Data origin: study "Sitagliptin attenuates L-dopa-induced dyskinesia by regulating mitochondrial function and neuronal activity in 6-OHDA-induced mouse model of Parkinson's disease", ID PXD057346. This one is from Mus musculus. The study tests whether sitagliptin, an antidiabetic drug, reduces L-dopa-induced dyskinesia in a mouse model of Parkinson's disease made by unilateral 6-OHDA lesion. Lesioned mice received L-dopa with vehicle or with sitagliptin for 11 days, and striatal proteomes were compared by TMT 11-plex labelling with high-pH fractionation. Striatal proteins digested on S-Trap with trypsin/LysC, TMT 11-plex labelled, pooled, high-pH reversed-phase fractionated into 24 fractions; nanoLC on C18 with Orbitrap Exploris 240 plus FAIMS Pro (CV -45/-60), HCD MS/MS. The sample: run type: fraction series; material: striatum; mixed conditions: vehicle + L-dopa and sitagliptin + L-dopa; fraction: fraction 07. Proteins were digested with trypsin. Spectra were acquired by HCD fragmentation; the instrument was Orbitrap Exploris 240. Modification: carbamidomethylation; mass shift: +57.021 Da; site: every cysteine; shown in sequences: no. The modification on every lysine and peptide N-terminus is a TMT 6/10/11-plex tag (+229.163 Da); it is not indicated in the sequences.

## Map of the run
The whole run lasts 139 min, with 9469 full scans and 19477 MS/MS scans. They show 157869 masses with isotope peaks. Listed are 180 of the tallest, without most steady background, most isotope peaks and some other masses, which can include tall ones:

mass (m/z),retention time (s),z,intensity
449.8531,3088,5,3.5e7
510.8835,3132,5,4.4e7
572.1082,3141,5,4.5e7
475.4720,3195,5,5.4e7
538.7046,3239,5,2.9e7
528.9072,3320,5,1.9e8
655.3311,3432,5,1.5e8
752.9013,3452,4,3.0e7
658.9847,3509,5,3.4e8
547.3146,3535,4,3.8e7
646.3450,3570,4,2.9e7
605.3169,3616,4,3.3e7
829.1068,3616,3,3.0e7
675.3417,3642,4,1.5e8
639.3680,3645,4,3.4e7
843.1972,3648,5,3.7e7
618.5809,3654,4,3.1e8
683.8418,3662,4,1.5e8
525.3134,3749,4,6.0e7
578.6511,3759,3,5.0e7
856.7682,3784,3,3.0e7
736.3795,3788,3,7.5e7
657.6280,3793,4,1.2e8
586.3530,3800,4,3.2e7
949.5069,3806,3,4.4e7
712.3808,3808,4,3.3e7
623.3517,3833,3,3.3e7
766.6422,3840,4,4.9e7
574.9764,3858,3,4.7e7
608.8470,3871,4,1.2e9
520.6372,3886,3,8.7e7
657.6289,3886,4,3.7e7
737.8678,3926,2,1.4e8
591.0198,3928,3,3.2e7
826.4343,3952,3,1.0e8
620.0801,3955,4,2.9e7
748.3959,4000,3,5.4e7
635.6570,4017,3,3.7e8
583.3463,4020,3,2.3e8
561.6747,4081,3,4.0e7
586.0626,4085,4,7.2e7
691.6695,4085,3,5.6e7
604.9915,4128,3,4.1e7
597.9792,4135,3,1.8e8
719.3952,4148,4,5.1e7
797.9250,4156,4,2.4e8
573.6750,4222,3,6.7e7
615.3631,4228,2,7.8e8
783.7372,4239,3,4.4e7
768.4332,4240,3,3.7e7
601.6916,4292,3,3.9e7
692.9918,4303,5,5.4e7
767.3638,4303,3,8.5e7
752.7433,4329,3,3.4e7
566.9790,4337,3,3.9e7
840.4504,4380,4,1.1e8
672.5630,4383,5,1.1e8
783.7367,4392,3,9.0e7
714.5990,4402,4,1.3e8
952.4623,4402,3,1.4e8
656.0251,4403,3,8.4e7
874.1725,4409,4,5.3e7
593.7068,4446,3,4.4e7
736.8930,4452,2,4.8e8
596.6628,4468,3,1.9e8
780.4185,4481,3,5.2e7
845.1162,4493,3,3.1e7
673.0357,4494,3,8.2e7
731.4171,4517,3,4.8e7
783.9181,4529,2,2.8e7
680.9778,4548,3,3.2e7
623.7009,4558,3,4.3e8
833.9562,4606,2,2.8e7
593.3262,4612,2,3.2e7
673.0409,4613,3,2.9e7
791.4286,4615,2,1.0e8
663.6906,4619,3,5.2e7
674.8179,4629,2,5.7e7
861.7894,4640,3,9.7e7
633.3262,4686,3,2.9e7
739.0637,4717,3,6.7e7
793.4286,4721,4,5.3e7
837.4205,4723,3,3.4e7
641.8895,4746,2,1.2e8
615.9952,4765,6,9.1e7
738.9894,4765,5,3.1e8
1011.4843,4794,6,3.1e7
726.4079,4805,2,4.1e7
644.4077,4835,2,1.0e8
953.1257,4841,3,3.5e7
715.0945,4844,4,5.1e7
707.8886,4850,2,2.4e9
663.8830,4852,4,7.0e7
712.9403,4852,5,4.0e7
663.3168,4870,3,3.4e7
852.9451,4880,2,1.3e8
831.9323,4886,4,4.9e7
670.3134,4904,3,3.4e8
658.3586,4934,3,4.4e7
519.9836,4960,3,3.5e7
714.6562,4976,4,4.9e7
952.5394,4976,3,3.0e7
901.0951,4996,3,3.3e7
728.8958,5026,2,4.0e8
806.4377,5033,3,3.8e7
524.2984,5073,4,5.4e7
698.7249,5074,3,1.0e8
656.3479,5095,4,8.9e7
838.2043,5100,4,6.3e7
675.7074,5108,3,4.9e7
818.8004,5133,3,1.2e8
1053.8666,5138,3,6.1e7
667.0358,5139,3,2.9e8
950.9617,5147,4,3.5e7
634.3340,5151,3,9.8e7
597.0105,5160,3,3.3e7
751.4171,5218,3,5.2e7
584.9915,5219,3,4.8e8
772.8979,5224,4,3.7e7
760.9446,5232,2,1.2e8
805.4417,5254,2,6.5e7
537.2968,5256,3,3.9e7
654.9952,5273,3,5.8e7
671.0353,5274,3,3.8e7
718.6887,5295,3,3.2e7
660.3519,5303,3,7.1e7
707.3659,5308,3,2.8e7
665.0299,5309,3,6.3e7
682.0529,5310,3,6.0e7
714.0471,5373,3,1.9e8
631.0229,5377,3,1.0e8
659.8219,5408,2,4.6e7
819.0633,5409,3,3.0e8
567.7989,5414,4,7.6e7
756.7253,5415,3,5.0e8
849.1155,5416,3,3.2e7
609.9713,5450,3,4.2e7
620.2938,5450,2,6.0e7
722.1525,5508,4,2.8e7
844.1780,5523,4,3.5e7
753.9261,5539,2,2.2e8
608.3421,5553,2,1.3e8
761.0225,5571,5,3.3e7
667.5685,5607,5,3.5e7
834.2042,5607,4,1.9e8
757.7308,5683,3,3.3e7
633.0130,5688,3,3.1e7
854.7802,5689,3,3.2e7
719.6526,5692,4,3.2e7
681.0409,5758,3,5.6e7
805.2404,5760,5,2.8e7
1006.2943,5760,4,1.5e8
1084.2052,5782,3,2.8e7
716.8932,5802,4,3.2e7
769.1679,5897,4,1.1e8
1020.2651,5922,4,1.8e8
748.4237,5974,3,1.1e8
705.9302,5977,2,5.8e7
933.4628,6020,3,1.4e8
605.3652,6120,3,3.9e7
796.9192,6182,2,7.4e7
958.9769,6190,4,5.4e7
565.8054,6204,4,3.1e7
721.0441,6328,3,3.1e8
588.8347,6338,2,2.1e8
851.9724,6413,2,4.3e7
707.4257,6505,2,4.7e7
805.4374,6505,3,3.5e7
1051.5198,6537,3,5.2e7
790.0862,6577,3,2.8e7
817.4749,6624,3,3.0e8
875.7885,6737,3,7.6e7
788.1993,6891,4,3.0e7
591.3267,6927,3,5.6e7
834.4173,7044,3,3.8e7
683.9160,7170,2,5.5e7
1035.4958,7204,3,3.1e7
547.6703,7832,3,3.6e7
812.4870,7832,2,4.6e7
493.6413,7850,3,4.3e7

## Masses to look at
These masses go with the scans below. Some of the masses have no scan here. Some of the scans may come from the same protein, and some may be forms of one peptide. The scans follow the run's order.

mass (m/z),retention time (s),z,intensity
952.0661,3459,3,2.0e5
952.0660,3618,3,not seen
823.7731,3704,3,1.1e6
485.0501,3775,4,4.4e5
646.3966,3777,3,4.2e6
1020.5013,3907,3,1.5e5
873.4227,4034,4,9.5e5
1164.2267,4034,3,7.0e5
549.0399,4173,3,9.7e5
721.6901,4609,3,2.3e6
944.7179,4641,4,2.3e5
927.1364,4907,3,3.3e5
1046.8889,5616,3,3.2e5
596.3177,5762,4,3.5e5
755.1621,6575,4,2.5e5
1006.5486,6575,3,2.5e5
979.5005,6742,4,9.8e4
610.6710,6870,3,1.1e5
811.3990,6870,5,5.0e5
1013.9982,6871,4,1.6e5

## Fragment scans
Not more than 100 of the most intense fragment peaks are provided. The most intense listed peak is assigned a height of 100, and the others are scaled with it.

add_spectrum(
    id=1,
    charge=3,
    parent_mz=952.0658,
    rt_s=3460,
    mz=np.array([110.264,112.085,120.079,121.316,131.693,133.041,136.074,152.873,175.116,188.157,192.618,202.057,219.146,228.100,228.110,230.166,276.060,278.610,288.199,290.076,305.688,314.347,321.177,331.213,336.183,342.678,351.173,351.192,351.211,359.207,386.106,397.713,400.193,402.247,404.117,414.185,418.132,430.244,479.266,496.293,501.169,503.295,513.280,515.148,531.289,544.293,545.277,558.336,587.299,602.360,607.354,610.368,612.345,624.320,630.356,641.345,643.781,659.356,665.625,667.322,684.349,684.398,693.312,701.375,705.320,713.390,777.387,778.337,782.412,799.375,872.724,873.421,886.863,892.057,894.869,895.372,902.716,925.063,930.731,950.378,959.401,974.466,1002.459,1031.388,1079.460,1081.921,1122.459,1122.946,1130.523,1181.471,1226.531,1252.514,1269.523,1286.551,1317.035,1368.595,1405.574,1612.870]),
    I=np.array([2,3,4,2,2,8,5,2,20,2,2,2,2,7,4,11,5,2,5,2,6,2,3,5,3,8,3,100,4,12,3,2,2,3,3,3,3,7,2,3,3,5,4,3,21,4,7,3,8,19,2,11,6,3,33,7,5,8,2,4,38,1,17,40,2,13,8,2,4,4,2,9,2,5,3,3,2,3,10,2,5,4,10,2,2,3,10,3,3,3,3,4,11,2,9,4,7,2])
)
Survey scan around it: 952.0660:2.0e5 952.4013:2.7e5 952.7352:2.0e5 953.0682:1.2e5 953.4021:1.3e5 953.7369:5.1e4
Interpretation: EATVM[Oxidation]CEQCDVFYCDPCRLR (confident)
Source protein: E3 ubiquitin-protein ligase TRIM9 (Trim9, Q8C7M3)
Fragment annotation: 175.116 y1, 288.199 y2, 701.375 y5, 351.192 y5++, 1286.551 y9, 643.781 y9++, 693.312 y10++, 894.869 y13++, 359.207 b1, 430.244 b2, 531.289 b3, 630.356 b4, 777.387 b5, 587.299 y4-NH3, 684.349 y5-NH3, 342.678 y5-NH3++, 799.375 y6-NH3, 400.193 y6-NH3++, 1122.459 y8-NH3, 1269.523 y9-NH3, 1368.595 y10-NH3, 950.378 y14-H2O++, 513.280 b3-H2O, 612.345 b4-H2O, 713.390 b5-CH4SO, 873.421 b6-CH4SO, 1002.459 b7-CH4SO, 1130.523 b8-CH4SO, 1405.574 b10-CH4SO, 331.213 a1, 402.247 a2, 503.295 a3, 602.360 a4, 930.731 precursor-CH4SO+++, 276.060 internal-CD, 290.076 internal-CE, 404.117 internal-QCD, 414.185 internal-PCR, 418.132 internal-CEQ, 112.085 imm. R-NH3, 120.079 imm. F, 133.041 imm. C(cam), 136.074 imm. Y, 230.166 whole tag, 895.372 y13++ isotope

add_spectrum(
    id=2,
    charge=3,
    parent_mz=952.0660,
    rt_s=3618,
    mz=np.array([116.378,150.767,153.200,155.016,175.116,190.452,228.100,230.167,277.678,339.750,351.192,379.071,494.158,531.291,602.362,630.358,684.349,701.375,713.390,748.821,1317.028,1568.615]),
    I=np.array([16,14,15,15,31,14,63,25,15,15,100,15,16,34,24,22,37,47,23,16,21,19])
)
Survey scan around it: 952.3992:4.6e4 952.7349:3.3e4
The same precursor as scan 1, but 3 min later. Shared peaks include that scan's b3, b4, y1, y5 and y5++.
Interpretation: EATVM[Oxidation]CEQCDVFYCDPCRLR (tentative)
Source protein: E3 ubiquitin-protein ligase TRIM9 (Trim9, Q8C7M3), if the peptide is right
Fragment annotation: 175.116 y1, 701.375 y5, 351.192 y5++, 531.291 b3, 630.358 b4, 684.349 y5-NH3, 713.390 b5-CH4SO, 602.362 a4, 230.167 whole tag

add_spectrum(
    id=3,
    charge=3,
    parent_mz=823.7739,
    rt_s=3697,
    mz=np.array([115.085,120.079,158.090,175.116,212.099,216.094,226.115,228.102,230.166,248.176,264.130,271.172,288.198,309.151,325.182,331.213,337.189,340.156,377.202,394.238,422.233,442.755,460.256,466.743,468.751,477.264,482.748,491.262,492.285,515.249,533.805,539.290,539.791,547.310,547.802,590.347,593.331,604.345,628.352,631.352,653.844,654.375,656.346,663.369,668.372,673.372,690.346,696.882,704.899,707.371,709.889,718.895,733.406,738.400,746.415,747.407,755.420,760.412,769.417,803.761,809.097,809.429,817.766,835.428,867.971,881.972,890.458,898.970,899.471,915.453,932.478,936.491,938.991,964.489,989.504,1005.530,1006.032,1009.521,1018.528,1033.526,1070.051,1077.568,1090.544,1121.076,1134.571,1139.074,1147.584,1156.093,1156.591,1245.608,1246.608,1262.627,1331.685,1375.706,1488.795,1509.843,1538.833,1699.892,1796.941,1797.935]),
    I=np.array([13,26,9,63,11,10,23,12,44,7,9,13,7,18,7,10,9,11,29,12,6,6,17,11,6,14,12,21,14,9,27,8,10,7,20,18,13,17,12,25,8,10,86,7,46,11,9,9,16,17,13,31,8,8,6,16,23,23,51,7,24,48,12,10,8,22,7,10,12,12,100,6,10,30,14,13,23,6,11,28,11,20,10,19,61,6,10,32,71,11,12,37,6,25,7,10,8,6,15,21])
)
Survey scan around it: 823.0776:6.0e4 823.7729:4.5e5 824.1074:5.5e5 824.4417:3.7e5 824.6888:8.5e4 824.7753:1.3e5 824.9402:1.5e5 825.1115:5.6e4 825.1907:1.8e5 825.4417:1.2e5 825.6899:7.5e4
Interpretation: TEGRPPNILQTTPQNTGFLR (confident)
Source protein: SWI/SNF-related matrix-associated actin-dependent regulator of chromatin subfamily A-like protein 1 (Smarcal1, Q8BJL0)
Fragment annotation: 175.116 y1, 288.198 y2, 492.285 y4, 593.331 y5, 707.371 y6, 835.428 y7, 932.478 y8, 466.743 y8++, 1033.526 y9, 1134.571 y10, 1262.627 y11, 1375.706 y12, 1488.795 y13, 1699.892 y15, 1796.941 y16, 898.970 y16++, 1005.530 y18++, 1070.051 y19++, 331.213 b1, 460.256 b2, 673.372 b4, 337.189 b4++, 491.262 b7++, 547.802 b8++, 604.345 b9++, 668.372 b10++, 718.895 b11++, 769.417 b12++, 881.972 b14++, 938.991 b15++, 158.090 y1-NH3, 271.172 y2-NH3, 690.346 y6-NH3, 915.453 y8-NH3, 1245.608 y11-NH3, 890.458 y16-NH3++, 656.346 b4-NH3, 377.202 b5-NH3++, 964.489 b7-NH3, 482.748 b7-NH3++, 1077.568 b8-NH3, 539.290 b8-NH3++, 709.889 b11-H2O++, 760.412 b12-H2O++, 809.429 b13-NH3++, 1009.521 b17-NH3++, 817.766 precursor-H2O+++, 212.099 internal-PN, 216.094 internal-NT, 226.115 internal-PQ, 309.151 internal-PPN, 325.182 internal-PNI, 340.156 internal-PQN, 422.233 internal-PPNI, 663.369 internal-PPNILQ, 120.079 imm. F, 230.166 whole tag, 539.791 b8-NH3++ isotope, 899.471 y16++ isotope, 1006.032 y18++ isotope, 1246.608 y11-NH3 isotope, 1797.935 y16 isotope

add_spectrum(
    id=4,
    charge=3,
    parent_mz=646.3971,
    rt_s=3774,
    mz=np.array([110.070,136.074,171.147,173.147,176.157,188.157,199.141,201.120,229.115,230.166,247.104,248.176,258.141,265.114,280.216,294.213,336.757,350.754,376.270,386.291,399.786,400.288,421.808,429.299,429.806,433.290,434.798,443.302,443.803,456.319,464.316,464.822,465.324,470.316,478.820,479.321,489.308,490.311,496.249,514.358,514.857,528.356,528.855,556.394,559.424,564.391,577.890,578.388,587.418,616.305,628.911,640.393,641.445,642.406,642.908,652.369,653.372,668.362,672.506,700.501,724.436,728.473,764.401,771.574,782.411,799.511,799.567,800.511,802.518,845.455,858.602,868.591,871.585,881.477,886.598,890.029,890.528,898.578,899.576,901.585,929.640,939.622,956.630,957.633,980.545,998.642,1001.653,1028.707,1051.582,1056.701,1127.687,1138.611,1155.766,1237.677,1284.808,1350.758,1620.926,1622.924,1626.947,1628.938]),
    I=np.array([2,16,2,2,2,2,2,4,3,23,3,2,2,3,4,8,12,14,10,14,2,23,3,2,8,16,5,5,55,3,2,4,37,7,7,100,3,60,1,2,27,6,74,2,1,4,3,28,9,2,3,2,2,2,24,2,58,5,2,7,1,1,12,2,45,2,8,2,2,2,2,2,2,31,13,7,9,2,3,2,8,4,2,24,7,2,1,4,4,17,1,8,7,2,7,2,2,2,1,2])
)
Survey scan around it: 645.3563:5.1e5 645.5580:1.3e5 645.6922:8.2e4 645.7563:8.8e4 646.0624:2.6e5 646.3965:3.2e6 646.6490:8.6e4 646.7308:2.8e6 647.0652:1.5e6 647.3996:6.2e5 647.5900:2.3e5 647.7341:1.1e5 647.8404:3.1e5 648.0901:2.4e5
Interpretation: KLVSAVVEYGGK (confident)
Source protein: Vacuolar protein sorting-associated protein 45 (Vps45, P97390)
Fragment annotation: 376.270 y1, 433.290 y2, 490.311 y3, 653.372 y4, 782.411 y5, 881.477 y6, 980.545 y7, 1051.582 y8, 1138.611 y9, 1237.677 y10, 1350.758 y11, 587.418 b1, 294.213 b1++, 700.501 b2, 350.754 b2++, 799.567 b3, 400.288 b3++, 886.598 b4, 443.803 b4++, 957.633 b5, 479.321 b5++, 1056.701 b6, 528.855 b6++, 1155.766 b7, 578.388 b7++, 1284.808 b8, 642.908 b8++, 724.436 b9++, 764.401 y5-H2O, 868.591 b4-H2O, 434.798 b4-H2O++, 939.622 b5-H2O, 470.316 b5-H2O++, 559.424 a1, 672.506 a2, 771.574 a3, 858.602 a4, 929.640 a5, 1028.707 a6, 640.393 precursor-H2O+++, 171.147 internal-VV-CO, 199.141 internal-VV, 201.120 internal-VE-CO, 229.115 internal-VE, 258.141 internal-VSA, 136.074 imm. Y, 230.166 whole tag

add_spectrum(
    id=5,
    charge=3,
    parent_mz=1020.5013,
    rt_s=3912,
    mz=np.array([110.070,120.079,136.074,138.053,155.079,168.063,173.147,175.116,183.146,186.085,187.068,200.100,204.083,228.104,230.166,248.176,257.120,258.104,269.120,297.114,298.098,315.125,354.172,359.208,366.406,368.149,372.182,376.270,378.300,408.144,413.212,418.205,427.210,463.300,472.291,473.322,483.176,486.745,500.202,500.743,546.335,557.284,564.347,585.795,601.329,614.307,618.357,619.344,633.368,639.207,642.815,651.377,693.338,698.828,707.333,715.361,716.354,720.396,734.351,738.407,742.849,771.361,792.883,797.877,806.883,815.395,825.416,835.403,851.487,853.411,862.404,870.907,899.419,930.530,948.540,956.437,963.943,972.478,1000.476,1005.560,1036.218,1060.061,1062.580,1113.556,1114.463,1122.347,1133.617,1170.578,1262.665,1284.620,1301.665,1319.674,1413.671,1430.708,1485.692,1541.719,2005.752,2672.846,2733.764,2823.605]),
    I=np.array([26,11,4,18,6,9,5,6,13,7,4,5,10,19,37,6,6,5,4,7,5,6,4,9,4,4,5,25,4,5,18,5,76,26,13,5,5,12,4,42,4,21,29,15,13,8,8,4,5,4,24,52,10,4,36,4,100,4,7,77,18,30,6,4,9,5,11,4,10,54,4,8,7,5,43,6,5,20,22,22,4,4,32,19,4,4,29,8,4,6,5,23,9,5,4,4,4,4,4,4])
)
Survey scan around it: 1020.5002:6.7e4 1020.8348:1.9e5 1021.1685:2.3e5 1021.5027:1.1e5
Interpretation: ELEN[Deamidated]HFLGGGEAGAQGEAGGPLSSTSK (confident)
Source protein: SH3 and multiple ankyrin repeat domains protein 2 (Shank2, Q80Z38)
Fragment annotation: 376.270 y1, 463.300 y2, 564.347 y3, 651.377 y4, 738.407 y5, 851.487 y6, 948.540 y7, 1005.560 y8, 1062.580 y9, 1133.617 y10, 1262.665 y11, 1319.674 y12, 359.208 b1, 472.291 b2, 601.329 b3, 716.354 b4, 853.411 b5, 427.210 b5++, 1000.476 b6, 500.743 b6++, 1113.556 b7, 557.284 b7++, 1170.578 b8, 585.795 b8++, 614.307 b9++, 1284.620 b10, 642.815 b10++, 1413.671 b11, 707.333 b11++, 742.849 b12++, 1541.719 b13, 771.361 b13++, 806.883 b14++, 870.907 b15++, 899.419 b16++, 963.943 b17++, 546.335 y3-H2O, 633.368 y4-H2O, 720.396 y5-H2O, 930.530 y7-H2O, 1301.665 y12-H2O, 1430.708 y13-NH3, 715.361 y13-H2O++, 835.403 b5-H2O, 418.205 b5-H2O++, 698.828 b11-NH3++, 797.877 b14-H2O++, 825.416 a5, 972.478 a6, 155.079 internal-GP, 186.085 internal-QG, 187.068 internal-GE, 200.100 internal-AQ, 257.120 internal-GAQ, 258.104 internal-GEA, 297.114 internal-QGE-H2O, 315.125 internal-QGE, 110.070 imm. H, 120.079 imm. F, 230.166 whole tag

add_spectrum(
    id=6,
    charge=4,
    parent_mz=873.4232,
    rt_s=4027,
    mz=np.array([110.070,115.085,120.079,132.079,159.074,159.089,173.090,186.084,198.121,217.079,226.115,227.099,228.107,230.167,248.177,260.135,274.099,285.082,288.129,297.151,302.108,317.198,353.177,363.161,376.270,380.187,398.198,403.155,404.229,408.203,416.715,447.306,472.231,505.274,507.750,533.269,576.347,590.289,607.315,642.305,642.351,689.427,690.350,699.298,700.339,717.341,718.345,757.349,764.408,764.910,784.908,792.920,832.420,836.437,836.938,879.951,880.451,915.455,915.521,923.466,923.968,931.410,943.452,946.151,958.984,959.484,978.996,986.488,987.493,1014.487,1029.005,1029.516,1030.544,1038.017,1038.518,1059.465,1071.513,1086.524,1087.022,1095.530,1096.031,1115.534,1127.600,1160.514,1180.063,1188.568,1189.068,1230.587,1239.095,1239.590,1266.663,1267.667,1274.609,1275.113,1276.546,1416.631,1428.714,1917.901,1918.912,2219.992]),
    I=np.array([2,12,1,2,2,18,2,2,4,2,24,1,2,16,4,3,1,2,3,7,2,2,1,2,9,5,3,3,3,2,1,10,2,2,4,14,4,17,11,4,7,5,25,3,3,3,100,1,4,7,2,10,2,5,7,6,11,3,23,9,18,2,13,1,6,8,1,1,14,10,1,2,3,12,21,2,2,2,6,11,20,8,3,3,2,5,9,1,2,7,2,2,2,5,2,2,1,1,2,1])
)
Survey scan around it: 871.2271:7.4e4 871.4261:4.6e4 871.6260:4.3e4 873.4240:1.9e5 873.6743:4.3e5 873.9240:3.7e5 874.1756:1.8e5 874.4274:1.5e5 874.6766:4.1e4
Interpretation: SSEGQPQATWDTGASSSGPFPRDPELEAK (confident)
Source protein: SWI/SNF-related matrix-associated actin-dependent regulator of chromatin subfamily A-like protein 1 (Smarcal1, Q8BJL0)
Fragment annotation: 376.270 y1, 447.306 y2, 576.347 y3, 689.427 y4, 915.521 y6, 1030.544 y7, 642.351 y9++, 764.408 y11++, 792.920 y12++, 836.437 y13++, 879.951 y14++, 923.466 y15++, 958.984 y16++, 987.493 y17++, 1038.017 y18++, 1095.530 y19++, 1188.568 y20++, 1239.095 y21++, 1274.609 y22++, 317.198 b1, 404.229 b2, 533.269 b3, 590.289 b4, 718.345 b5, 943.452 b7, 1014.487 b8, 1115.534 b9, 1416.631 b11, 1266.663 y9-NH3, 1029.005 y18-H2O++, 1086.524 y19-H2O++, 1087.022 y19-NH3++, 1180.063 y20-NH3++, 1230.587 y21-NH3++, 700.339 b5-H2O, 505.274 a3, 690.350 a5, 915.455 a7, 986.488 a8, 159.074 internal-TG, 173.090 internal-AT, 186.084 internal-GQ, 198.121 internal-QP-CO, 217.079 internal-SE, 226.115 internal-QP, 227.099 internal-PE, 260.135 internal-TW-CO, 274.099 internal-SEG, 288.129 internal-TW, 297.151 internal-PQA, 302.108 internal-WD, 398.198 internal-PQAT, 403.155 internal-TWD, 699.298 internal-PQATWD, 120.079 imm. F, 159.089 imm. W, 230.167 whole tag, 764.910 y11++ isotope, 836.938 y13++ isotope, 880.451 y14++ isotope, 923.968 y15++ isotope, 959.484 y16++ isotope, 1038.518 y18++ isotope, 1096.031 y19++ isotope, 1189.068 y20++ isotope, 1267.667 y9-NH3 isotope, 1275.113 y22++ isotope

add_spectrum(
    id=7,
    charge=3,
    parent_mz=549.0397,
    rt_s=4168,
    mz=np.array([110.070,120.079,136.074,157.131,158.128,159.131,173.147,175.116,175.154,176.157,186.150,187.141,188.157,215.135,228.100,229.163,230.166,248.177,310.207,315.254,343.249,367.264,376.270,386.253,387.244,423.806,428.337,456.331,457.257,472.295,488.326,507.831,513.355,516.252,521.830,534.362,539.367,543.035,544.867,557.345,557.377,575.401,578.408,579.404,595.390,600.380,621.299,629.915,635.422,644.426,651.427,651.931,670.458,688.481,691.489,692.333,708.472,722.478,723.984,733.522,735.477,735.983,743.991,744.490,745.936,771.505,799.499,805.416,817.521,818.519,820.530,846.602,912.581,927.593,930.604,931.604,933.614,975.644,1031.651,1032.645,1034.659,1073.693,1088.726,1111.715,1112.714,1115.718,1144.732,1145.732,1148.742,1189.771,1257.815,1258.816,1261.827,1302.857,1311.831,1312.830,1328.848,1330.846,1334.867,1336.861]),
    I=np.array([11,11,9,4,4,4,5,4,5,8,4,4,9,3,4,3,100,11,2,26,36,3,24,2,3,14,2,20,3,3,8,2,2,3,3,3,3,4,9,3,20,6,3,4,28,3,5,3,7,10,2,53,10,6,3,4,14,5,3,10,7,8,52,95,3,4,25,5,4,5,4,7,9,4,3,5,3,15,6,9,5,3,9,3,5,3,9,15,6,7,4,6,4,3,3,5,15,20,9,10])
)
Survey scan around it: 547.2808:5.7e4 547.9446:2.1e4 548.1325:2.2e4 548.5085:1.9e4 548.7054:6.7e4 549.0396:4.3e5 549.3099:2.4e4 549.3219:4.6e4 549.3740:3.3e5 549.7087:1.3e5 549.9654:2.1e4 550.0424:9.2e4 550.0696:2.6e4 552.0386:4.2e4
Interpretation: ILTIEIKK (confident)
Source protein: DnaJ homolog subfamily B member 4 (Dnajb4, Q9D832)
Fragment annotation: 376.270 y1, 733.522 y2, 367.264 y2++, 846.602 y3, 423.806 y3++, 975.644 y4, 488.326 y4++, 1088.726 y5, 544.867 y5++, 1189.771 y6, 595.390 y6++, 1302.857 y7, 651.931 y7++, 343.249 b1, 456.331 b2, 557.377 b3, 670.458 b4, 799.499 b5, 912.581 b6, 635.422 b7++, 539.367 b3-H2O, 315.254 a1, 428.337 a2, 771.505 a5, 543.035 precursor-H2O+++, 457.257 internal-LTIE, 600.380 internal-EIK, 230.166 whole tag

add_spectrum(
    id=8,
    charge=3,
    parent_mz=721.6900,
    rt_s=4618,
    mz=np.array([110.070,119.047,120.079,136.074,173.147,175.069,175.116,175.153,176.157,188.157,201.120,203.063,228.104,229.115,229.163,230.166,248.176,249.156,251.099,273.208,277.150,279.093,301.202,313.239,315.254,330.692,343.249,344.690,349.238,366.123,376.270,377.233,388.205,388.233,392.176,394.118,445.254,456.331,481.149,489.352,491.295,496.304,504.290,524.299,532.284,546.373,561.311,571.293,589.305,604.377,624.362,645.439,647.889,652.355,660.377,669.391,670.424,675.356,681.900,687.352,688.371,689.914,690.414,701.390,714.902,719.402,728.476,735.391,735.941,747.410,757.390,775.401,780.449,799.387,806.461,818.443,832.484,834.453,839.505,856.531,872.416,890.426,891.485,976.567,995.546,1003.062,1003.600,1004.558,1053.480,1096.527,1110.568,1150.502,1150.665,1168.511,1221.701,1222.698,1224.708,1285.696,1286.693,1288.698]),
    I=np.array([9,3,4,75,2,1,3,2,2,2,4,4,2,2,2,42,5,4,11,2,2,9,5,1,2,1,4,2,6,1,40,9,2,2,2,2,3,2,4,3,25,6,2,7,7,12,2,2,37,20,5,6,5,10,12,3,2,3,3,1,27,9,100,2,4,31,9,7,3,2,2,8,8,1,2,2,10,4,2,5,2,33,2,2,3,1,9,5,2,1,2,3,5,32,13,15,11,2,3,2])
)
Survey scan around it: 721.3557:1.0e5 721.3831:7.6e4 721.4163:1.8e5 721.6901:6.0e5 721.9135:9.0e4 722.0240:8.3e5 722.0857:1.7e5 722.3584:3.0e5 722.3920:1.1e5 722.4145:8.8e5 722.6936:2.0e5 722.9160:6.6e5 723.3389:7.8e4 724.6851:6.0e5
Interpretation: ASGSGVSDYDYLDLDK (confident)
Source protein: E3 ubiquitin-protein ligase TRIM9 (Trim9, Q8C7M3)
Fragment annotation: 376.270 y1, 491.295 y2, 604.377 y3, 719.402 y4, 832.484 y5, 995.546 y6, 1110.568 y7, 301.202 b1, 388.233 b2, 445.254 b3, 532.284 b4, 589.305 b5, 688.371 b6, 775.401 b7, 890.426 b8, 1053.480 b9, 1168.511 b10, 701.390 y4-H2O, 571.293 b5-H2O, 757.390 b7-H2O, 872.416 b8-H2O, 1150.502 b10-H2O, 273.208 a1, 504.290 a4, 561.311 a5, 660.377 a6, 747.410 a7, 175.069 internal-SD-CO, 201.120 internal-LD-CO, 203.063 internal-SD, 229.115 internal-LD, 249.156 internal-YL-CO, 251.099 internal-DY-CO, 277.150 internal-YL, 279.093 internal-DY, 366.123 internal-SDY, 392.176 internal-DYL, 394.118 internal-DYD, 481.149 internal-SDYD, 136.074 imm. Y, 230.166 whole tag
Probable co-eluting peptide: FFQM[Oxidation]VGLK (2+), giving 489.352 y2, 524.299 b2, 546.373 y3, 645.439 y4, 652.355 b3, 799.387 b4

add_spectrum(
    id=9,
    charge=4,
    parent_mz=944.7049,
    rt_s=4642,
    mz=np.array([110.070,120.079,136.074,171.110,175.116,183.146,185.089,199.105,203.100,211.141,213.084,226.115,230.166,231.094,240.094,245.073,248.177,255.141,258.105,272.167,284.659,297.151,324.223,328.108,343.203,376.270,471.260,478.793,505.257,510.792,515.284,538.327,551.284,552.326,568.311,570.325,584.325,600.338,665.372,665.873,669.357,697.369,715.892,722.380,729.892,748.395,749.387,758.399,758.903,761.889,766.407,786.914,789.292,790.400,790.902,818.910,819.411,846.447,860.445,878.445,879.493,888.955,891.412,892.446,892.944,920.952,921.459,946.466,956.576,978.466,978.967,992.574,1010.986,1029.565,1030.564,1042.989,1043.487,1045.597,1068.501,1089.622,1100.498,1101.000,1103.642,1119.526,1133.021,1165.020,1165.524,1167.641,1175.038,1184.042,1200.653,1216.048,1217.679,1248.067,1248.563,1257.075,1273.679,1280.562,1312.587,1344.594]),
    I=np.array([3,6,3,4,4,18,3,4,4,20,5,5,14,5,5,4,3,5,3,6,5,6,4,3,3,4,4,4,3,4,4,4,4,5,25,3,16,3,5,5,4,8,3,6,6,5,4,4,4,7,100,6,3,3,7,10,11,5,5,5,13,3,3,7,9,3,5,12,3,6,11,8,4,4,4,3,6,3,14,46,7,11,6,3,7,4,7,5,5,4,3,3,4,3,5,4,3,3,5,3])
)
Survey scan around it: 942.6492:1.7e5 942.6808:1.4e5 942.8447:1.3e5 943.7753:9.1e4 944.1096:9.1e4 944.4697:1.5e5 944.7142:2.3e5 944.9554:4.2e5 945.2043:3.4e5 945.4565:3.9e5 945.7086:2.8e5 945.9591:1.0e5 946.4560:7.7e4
Interpretation: M[Oxidation]QASKFPEEGGFGDEDETEQPLLPTPGAAPR (confident)
Source protein: SH3 and multiple ankyrin repeat domains protein 2 (Shank2, Q80Z38)
Fragment annotation: 175.116 y1, 272.167 y2, 343.203 y3, 471.260 y5, 568.311 y6, 284.659 y6++, 669.357 y7, 766.407 y8, 879.493 y9, 992.574 y10, 1089.622 y11, 1217.679 y12, 505.257 b2, 510.792 b5++, 1167.641 b6, 584.325 b6++, 697.369 b8++, 761.889 b9++, 790.400 b10++, 818.910 b11++, 892.446 b12++, 920.952 b13++, 978.466 b14++, 1042.989 b15++, 1100.498 b16++, 1165.020 b17++, 255.141 y2-NH3, 551.284 y6-NH3, 748.395 y8-H2O, 749.387 y8-NH3, 1200.653 y12-NH3, 600.338 y12-H2O++, 956.576 b5-CH4SO, 1103.642 b6-CH4SO, 171.110 internal-PT-CO, 183.146 internal-PL-CO, 199.105 internal-PT, 203.100 internal-ET-CO, 211.141 internal-PL, 213.084 internal-ET-H2O, 226.115 internal-QP, 231.094 internal-ET, 240.094 internal-EQ-H2O, 245.073 internal-DE, 258.105 internal-EQ, 297.151 internal-PGAA, 324.223 internal-PLL, 120.079 imm. F, 230.166 whole tag, 819.411 b11++ isotope, 892.944 b12++ isotope, 921.459 b13++ isotope, 978.967 b14++ isotope, 1043.487 b15++ isotope, 1101.000 b16++ isotope, 1165.524 b17++ isotope

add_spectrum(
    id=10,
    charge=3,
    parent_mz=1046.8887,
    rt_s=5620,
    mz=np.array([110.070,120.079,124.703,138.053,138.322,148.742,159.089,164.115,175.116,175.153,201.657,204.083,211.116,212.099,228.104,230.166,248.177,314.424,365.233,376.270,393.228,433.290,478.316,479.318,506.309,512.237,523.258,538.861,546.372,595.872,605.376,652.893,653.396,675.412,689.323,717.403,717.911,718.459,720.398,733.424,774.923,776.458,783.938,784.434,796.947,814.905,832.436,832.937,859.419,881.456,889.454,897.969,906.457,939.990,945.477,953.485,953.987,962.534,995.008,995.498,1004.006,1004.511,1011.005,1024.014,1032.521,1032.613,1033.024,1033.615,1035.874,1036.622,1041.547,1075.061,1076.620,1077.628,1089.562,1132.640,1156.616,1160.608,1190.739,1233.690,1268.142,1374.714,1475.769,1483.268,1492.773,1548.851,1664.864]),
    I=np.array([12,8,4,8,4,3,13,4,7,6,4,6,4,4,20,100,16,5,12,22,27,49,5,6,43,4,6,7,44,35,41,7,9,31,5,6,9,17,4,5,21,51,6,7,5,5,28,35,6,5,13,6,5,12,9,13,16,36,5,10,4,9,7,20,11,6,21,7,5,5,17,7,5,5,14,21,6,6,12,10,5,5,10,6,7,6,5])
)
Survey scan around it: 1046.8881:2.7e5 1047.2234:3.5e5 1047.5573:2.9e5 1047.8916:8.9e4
Interpretation: YLVIKDNEDDNQTGLWTELGK (confident)
Source protein: Glomulin (Glmn, Q8BZM1)
Fragment annotation: 376.270 y1, 433.290 y2, 546.372 y3, 675.412 y4, 776.458 y5, 962.534 y6, 1132.640 y8, 1233.690 y9, 1475.769 y11, 393.228 b1, 506.309 b2, 605.376 b3, 718.459 b4, 1190.739 b6, 595.872 b6++, 652.893 b7++, 1548.851 b9, 774.923 b9++, 832.436 b10++, 889.454 b11++, 953.485 b12++, 1004.006 b13++, 1032.521 b14++, 995.008 b13-H2O++, 995.498 b13-NH3++, 1024.014 b14-NH3++, 365.233 a1, 478.316 a2, 159.089 imm. W, 230.166 whole tag, 653.396 b7++ isotope, 832.937 b10++ isotope, 953.987 b12++ isotope, 1004.511 b13++ isotope, 1033.024 b14++ isotope

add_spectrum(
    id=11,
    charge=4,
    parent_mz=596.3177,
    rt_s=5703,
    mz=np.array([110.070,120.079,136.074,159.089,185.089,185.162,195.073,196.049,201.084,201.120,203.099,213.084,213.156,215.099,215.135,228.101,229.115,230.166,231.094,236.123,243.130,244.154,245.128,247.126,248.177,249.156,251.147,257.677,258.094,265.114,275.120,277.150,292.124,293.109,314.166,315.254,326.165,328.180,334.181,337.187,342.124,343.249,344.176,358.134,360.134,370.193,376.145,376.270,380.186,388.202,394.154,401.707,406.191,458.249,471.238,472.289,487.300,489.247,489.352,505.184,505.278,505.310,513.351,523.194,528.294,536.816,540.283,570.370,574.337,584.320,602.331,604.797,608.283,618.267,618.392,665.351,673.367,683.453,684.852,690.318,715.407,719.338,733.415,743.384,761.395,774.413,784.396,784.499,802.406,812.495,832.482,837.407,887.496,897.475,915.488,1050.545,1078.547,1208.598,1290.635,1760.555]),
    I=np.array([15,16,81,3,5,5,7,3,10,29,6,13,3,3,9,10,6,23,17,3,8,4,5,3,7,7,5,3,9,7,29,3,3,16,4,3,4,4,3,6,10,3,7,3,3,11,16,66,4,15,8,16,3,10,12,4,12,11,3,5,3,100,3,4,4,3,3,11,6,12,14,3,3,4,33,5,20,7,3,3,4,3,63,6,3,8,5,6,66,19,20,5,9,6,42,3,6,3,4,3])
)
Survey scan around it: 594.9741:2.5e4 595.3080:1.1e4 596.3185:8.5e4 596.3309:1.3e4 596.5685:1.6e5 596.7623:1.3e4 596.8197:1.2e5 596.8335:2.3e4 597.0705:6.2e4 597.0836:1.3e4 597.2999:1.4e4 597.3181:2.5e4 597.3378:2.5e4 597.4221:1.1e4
Interpretation: unassigned

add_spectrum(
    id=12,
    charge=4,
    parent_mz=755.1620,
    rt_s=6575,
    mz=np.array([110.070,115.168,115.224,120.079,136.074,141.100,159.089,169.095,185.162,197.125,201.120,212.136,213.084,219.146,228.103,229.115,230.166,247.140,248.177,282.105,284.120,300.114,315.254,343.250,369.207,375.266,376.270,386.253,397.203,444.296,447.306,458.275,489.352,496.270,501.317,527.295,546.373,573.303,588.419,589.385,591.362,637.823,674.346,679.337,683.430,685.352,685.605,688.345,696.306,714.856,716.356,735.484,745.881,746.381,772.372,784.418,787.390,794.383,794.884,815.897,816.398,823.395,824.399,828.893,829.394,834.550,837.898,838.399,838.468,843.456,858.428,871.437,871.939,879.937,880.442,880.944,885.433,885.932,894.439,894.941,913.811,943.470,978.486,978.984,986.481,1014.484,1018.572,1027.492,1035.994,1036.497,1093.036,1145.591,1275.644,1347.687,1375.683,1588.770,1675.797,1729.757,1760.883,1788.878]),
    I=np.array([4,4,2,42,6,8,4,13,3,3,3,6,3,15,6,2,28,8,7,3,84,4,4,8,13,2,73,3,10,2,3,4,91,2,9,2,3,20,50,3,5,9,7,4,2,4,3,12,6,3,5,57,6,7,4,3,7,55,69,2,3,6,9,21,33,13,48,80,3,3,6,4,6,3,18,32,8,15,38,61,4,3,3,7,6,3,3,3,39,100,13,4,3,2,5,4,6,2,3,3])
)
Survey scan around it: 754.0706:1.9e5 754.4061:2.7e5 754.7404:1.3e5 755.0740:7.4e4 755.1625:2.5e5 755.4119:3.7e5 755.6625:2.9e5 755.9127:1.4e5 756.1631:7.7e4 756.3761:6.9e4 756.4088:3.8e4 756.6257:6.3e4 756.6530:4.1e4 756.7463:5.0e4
Interpretation: ITFPREGDETPN[Deamidated]SIPADIVFVIK (confident)
Source protein: DnaJ homolog subfamily B member 4 (Dnajb4, Q9D832)
Fragment annotation: 376.270 y1, 489.352 y2, 588.419 y3, 735.484 y4, 834.550 y5, 343.250 b1, 444.296 b2, 591.362 b3, 1145.591 b8, 573.303 b8++, 637.823 b9++, 1375.683 b10, 688.345 b10++, 794.383 b12++, 837.898 b13++, 894.439 b14++, 978.486 b16++, 1035.994 b17++, 679.337 b10-H2O++, 828.893 b13-H2O++, 829.394 b13-NH3++, 885.433 b14-H2O++, 885.932 b14-NH3++, 1027.492 b17-NH3++, 315.254 a1, 1347.687 a10, 141.100 internal-PA-CO, 169.095 internal-PA, 201.120 internal-SI, 213.084 internal-PN[Deamidated], 219.146 internal-VF-CO, 229.115 internal-DI, 247.140 internal-VF, 282.105 internal-PN[Deamidated]S-H2O, 284.120 internal-PAD, 300.114 internal-PN[Deamidated]S, 369.207 internal-SIPA, 397.203 internal-IPAD, 496.270 internal-PADIV, 120.079 imm. F, 230.166 whole tag, 794.884 b12++ isotope, 838.399 b13++ isotope, 894.941 b14++ isotope

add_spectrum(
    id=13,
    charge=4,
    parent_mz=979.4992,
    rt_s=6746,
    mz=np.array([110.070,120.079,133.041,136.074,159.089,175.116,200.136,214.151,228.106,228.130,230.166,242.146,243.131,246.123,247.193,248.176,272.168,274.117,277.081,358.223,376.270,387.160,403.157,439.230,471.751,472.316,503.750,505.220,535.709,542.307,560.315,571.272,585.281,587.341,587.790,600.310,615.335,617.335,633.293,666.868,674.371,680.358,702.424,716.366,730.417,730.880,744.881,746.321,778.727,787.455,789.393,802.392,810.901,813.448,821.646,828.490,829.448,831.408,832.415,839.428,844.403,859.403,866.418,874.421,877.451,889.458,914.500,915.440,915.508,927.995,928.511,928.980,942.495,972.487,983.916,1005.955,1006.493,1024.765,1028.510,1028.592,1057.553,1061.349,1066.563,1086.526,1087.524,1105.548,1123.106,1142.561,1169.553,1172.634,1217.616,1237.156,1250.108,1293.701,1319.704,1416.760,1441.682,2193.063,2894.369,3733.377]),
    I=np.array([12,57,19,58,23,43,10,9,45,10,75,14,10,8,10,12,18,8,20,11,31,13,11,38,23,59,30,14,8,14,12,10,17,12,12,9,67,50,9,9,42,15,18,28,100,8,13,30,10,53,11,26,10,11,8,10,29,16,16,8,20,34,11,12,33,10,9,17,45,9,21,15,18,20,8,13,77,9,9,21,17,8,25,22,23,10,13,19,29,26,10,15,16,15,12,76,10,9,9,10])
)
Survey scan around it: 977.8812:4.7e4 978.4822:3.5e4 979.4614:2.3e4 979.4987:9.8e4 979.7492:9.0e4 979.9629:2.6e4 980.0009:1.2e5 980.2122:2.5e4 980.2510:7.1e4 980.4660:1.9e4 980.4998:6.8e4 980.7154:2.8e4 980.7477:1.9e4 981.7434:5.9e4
Interpretation: QTTGLM[Oxidation]EYCLEVIKENDPSGFLQISDALIR (confident)
Source protein: E3 ubiquitin-protein ligase TRIM9 (Trim9, Q8C7M3)
Fragment annotation: 175.116 y1, 472.316 y4, 587.341 y5, 674.371 y6, 787.455 y7, 915.508 y8, 1028.592 y9, 1319.704 y12, 1416.760 y13, 1066.563 y17++, 1123.106 y18++, 1172.634 y19++, 1237.156 y20++, 1293.701 y21++, 358.223 b1, 560.315 b3, 617.335 b4, 730.417 b5, 877.451 b6, 1006.493 b7, 1169.553 b8, 1250.108 b17++, 1057.553 y17-H2O++, 542.307 b3-H2O, 600.310 b4-NH3, 813.448 b6-CH4SO, 942.495 b7-CH4SO, 1105.548 b8-CH4SO, 702.424 a5, 214.151 internal-LQ-CO, 242.146 internal-LQ, 243.131 internal-LE, 246.123 internal-CL-CO, 274.117 internal-CL, 277.081 internal-M[Oxidation]E, 403.157 internal-CLE, 716.366 internal-KEND, 120.079 imm. F, 133.041 imm. C(cam), 136.074 imm. Y, 230.166 whole tag

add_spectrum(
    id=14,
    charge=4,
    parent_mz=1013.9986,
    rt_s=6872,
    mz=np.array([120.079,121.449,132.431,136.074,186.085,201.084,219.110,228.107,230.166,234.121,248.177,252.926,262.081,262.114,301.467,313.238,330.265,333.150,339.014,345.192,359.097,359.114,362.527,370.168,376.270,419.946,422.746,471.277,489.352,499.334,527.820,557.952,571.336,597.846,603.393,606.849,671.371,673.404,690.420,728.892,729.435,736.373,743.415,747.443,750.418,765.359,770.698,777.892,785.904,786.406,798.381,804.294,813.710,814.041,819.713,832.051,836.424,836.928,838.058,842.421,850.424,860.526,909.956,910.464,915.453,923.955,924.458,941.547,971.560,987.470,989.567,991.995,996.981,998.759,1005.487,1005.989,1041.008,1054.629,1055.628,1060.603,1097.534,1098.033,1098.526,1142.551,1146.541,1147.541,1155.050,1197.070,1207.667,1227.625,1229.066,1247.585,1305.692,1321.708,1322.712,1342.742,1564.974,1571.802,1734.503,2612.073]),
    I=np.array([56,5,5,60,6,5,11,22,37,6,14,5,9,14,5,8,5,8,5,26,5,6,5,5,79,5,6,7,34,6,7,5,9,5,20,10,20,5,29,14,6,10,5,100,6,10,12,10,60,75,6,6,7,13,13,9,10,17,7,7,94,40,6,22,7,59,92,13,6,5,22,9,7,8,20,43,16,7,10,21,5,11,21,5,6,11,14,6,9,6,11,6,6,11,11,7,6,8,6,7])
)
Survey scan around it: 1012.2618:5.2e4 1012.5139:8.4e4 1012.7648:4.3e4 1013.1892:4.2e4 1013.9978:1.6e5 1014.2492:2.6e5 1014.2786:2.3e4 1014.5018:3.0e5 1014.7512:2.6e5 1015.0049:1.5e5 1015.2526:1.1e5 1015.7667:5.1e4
Interpretation: DLREVVLSAENDEFYANNM[Oxidation]YLNFAEIGSNIK (confident)
Source protein: Vacuolar protein sorting-associated protein 45 (Vps45, P97390)
Fragment annotation: 376.270 y1, 489.352 y2, 603.393 y3, 690.420 y4, 747.443 y5, 860.526 y6, 989.567 y7, 1060.603 y8, 1207.667 y9, 1321.708 y10, 345.192 b1, 743.415 b4, 941.547 b6, 471.277 b6++, 1054.629 b7, 527.820 b7++, 571.336 b8++, 606.849 b9++, 671.371 b10++, 785.904 b12++, 850.424 b13++, 923.955 b14++, 1005.487 b15++, 1041.008 b16++, 1098.033 b17++, 1155.050 b18++, 673.404 y4-NH3, 729.435 y5-H2O, 971.560 y7-H2O, 597.846 b9-H2O++, 915.453 b14-NH3++, 996.981 b15-NH3++, 1146.541 b18-NH3++, 186.085 internal-AN, 201.084 internal-AE, 219.110 internal-FA, 234.121 internal-NF-CO, 262.081 internal-NM[Oxidation], 262.114 internal-NF, 333.150 internal-NFA, 359.114 internal-END, 120.079 imm. F, 136.074 imm. Y, 230.166 whole tag, 786.406 b12++ isotope, 924.458 b14++ isotope, 1005.989 b15++ isotope, 1098.526 b17++ isotope, 1322.712 y10 isotope

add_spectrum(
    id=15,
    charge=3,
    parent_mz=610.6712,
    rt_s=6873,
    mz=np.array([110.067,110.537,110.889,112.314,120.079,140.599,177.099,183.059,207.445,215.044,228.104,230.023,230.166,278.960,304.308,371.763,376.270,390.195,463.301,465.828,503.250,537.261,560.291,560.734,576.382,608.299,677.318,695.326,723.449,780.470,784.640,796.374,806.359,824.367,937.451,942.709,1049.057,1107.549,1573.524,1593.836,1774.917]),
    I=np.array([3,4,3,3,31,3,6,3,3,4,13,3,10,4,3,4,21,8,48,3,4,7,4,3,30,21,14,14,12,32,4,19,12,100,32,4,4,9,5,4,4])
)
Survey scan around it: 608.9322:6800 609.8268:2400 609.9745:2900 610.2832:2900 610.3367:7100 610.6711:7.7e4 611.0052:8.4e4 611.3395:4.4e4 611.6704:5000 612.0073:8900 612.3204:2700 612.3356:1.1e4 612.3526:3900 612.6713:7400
Interpretation: CFASEIIGFLSK (confident)
Source protein: Glomulin (Glmn, Q8BZM1)
Fragment annotation: 376.270 y1, 463.301 y2, 576.382 y3, 723.449 y4, 780.470 y5, 390.195 b1, 537.261 b2, 608.299 b3, 695.326 b4, 824.367 b5, 937.451 b6, 1107.549 b8, 677.318 b4-H2O, 806.359 b5-H2O, 796.374 a5, 120.079 imm. F, 230.166 whole tag

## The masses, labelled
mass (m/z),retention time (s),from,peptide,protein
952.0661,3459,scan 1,EATVM[Oxidation]CEQCDVFYCDPCRLR,Trim9
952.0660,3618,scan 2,EATVM[Oxidation]CEQCDVFYCDPCRLR (uncertain),"Trim9, if the peptide is right"
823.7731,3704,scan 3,TEGRPPNILQTTPQNTGFLR,Smarcal1
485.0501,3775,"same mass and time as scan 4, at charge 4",KLVSAVVEYGGK,Vps45
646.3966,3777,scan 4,KLVSAVVEYGGK,Vps45
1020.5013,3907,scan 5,ELEN[Deamidated]HFLGGGEAGAQGEAGGPLSSTSK,Shank2
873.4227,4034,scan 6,SSEGQPQATWDTGASSSGPFPRDPELEAK,Smarcal1
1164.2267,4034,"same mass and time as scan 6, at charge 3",SSEGQPQATWDTGASSSGPFPRDPELEAK,Smarcal1
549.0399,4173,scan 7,ILTIEIKK,Dnajb4
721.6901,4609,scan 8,ASGSGVSDYDYLDLDK,Trim9
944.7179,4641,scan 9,M[Oxidation]QASKFPEEGGFGDEDETEQPLLPTPGAAPR,Shank2
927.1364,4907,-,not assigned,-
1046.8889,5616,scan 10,YLVIKDNEDDNQTGLWTELGK,Glmn
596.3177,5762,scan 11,not assigned,-
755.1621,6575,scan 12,ITFPREGDETPN[Deamidated]SIPADIVFVIK,Dnajb4
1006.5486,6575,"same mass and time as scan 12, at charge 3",ITFPREGDETPN[Deamidated]SIPADIVFVIK,Dnajb4
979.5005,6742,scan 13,QTTGLM[Oxidation]EYCLEVIKENDPSGFLQISDALIR,Trim9
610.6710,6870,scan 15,CFASEIIGFLSK,Glmn
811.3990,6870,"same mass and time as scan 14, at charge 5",DLREVVLSAENDEFYANNM[Oxidation]YLNFAEIGSNIK,Vps45
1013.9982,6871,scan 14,DLREVVLSAENDEFYANNM[Oxidation]YLNFAEIGSNIK,Vps45

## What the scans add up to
- Scans 1, 8 and 13: 3 peptides of E3 ubiquitin-protein ligase TRIM9 (Trim9, Q8C7M3). These scans cover residues 52-67, 177-196 and 362-391 of its 817 residues. Scan 2 may belong here too.
- Scans 3 and 6: 2 peptides of SWI/SNF-related matrix-associated actin-dependent regulator of chromatin subfamily A-like protein 1 (Smarcal1, Q8BJL0). These scans cover residues 132-160 and 185-204 of its 910 residues.
- Scans 4 and 14: 2 peptides of Vacuolar protein sorting-associated protein 45 (Vps45, P97390). These scans cover residues 258-288 and 421-432 of its 570 residues.
- Scans 5 and 9: 2 peptides of SH3 and multiple ankyrin repeat domains protein 2 (Shank2, Q80Z38). These scans cover residues 746-803 of its 1476 residues.
- Scans 7 and 12: 2 peptides of DnaJ homolog subfamily B member 4 (Dnajb4, Q9D832). These scans cover residues 199-206 and 214-236 of its 337 residues.
- Scans 10 and 15: 2 peptides of Glomulin (Glmn, Q8BZM1). These scans cover residues 238-249 and 478-498 of its 596 residues.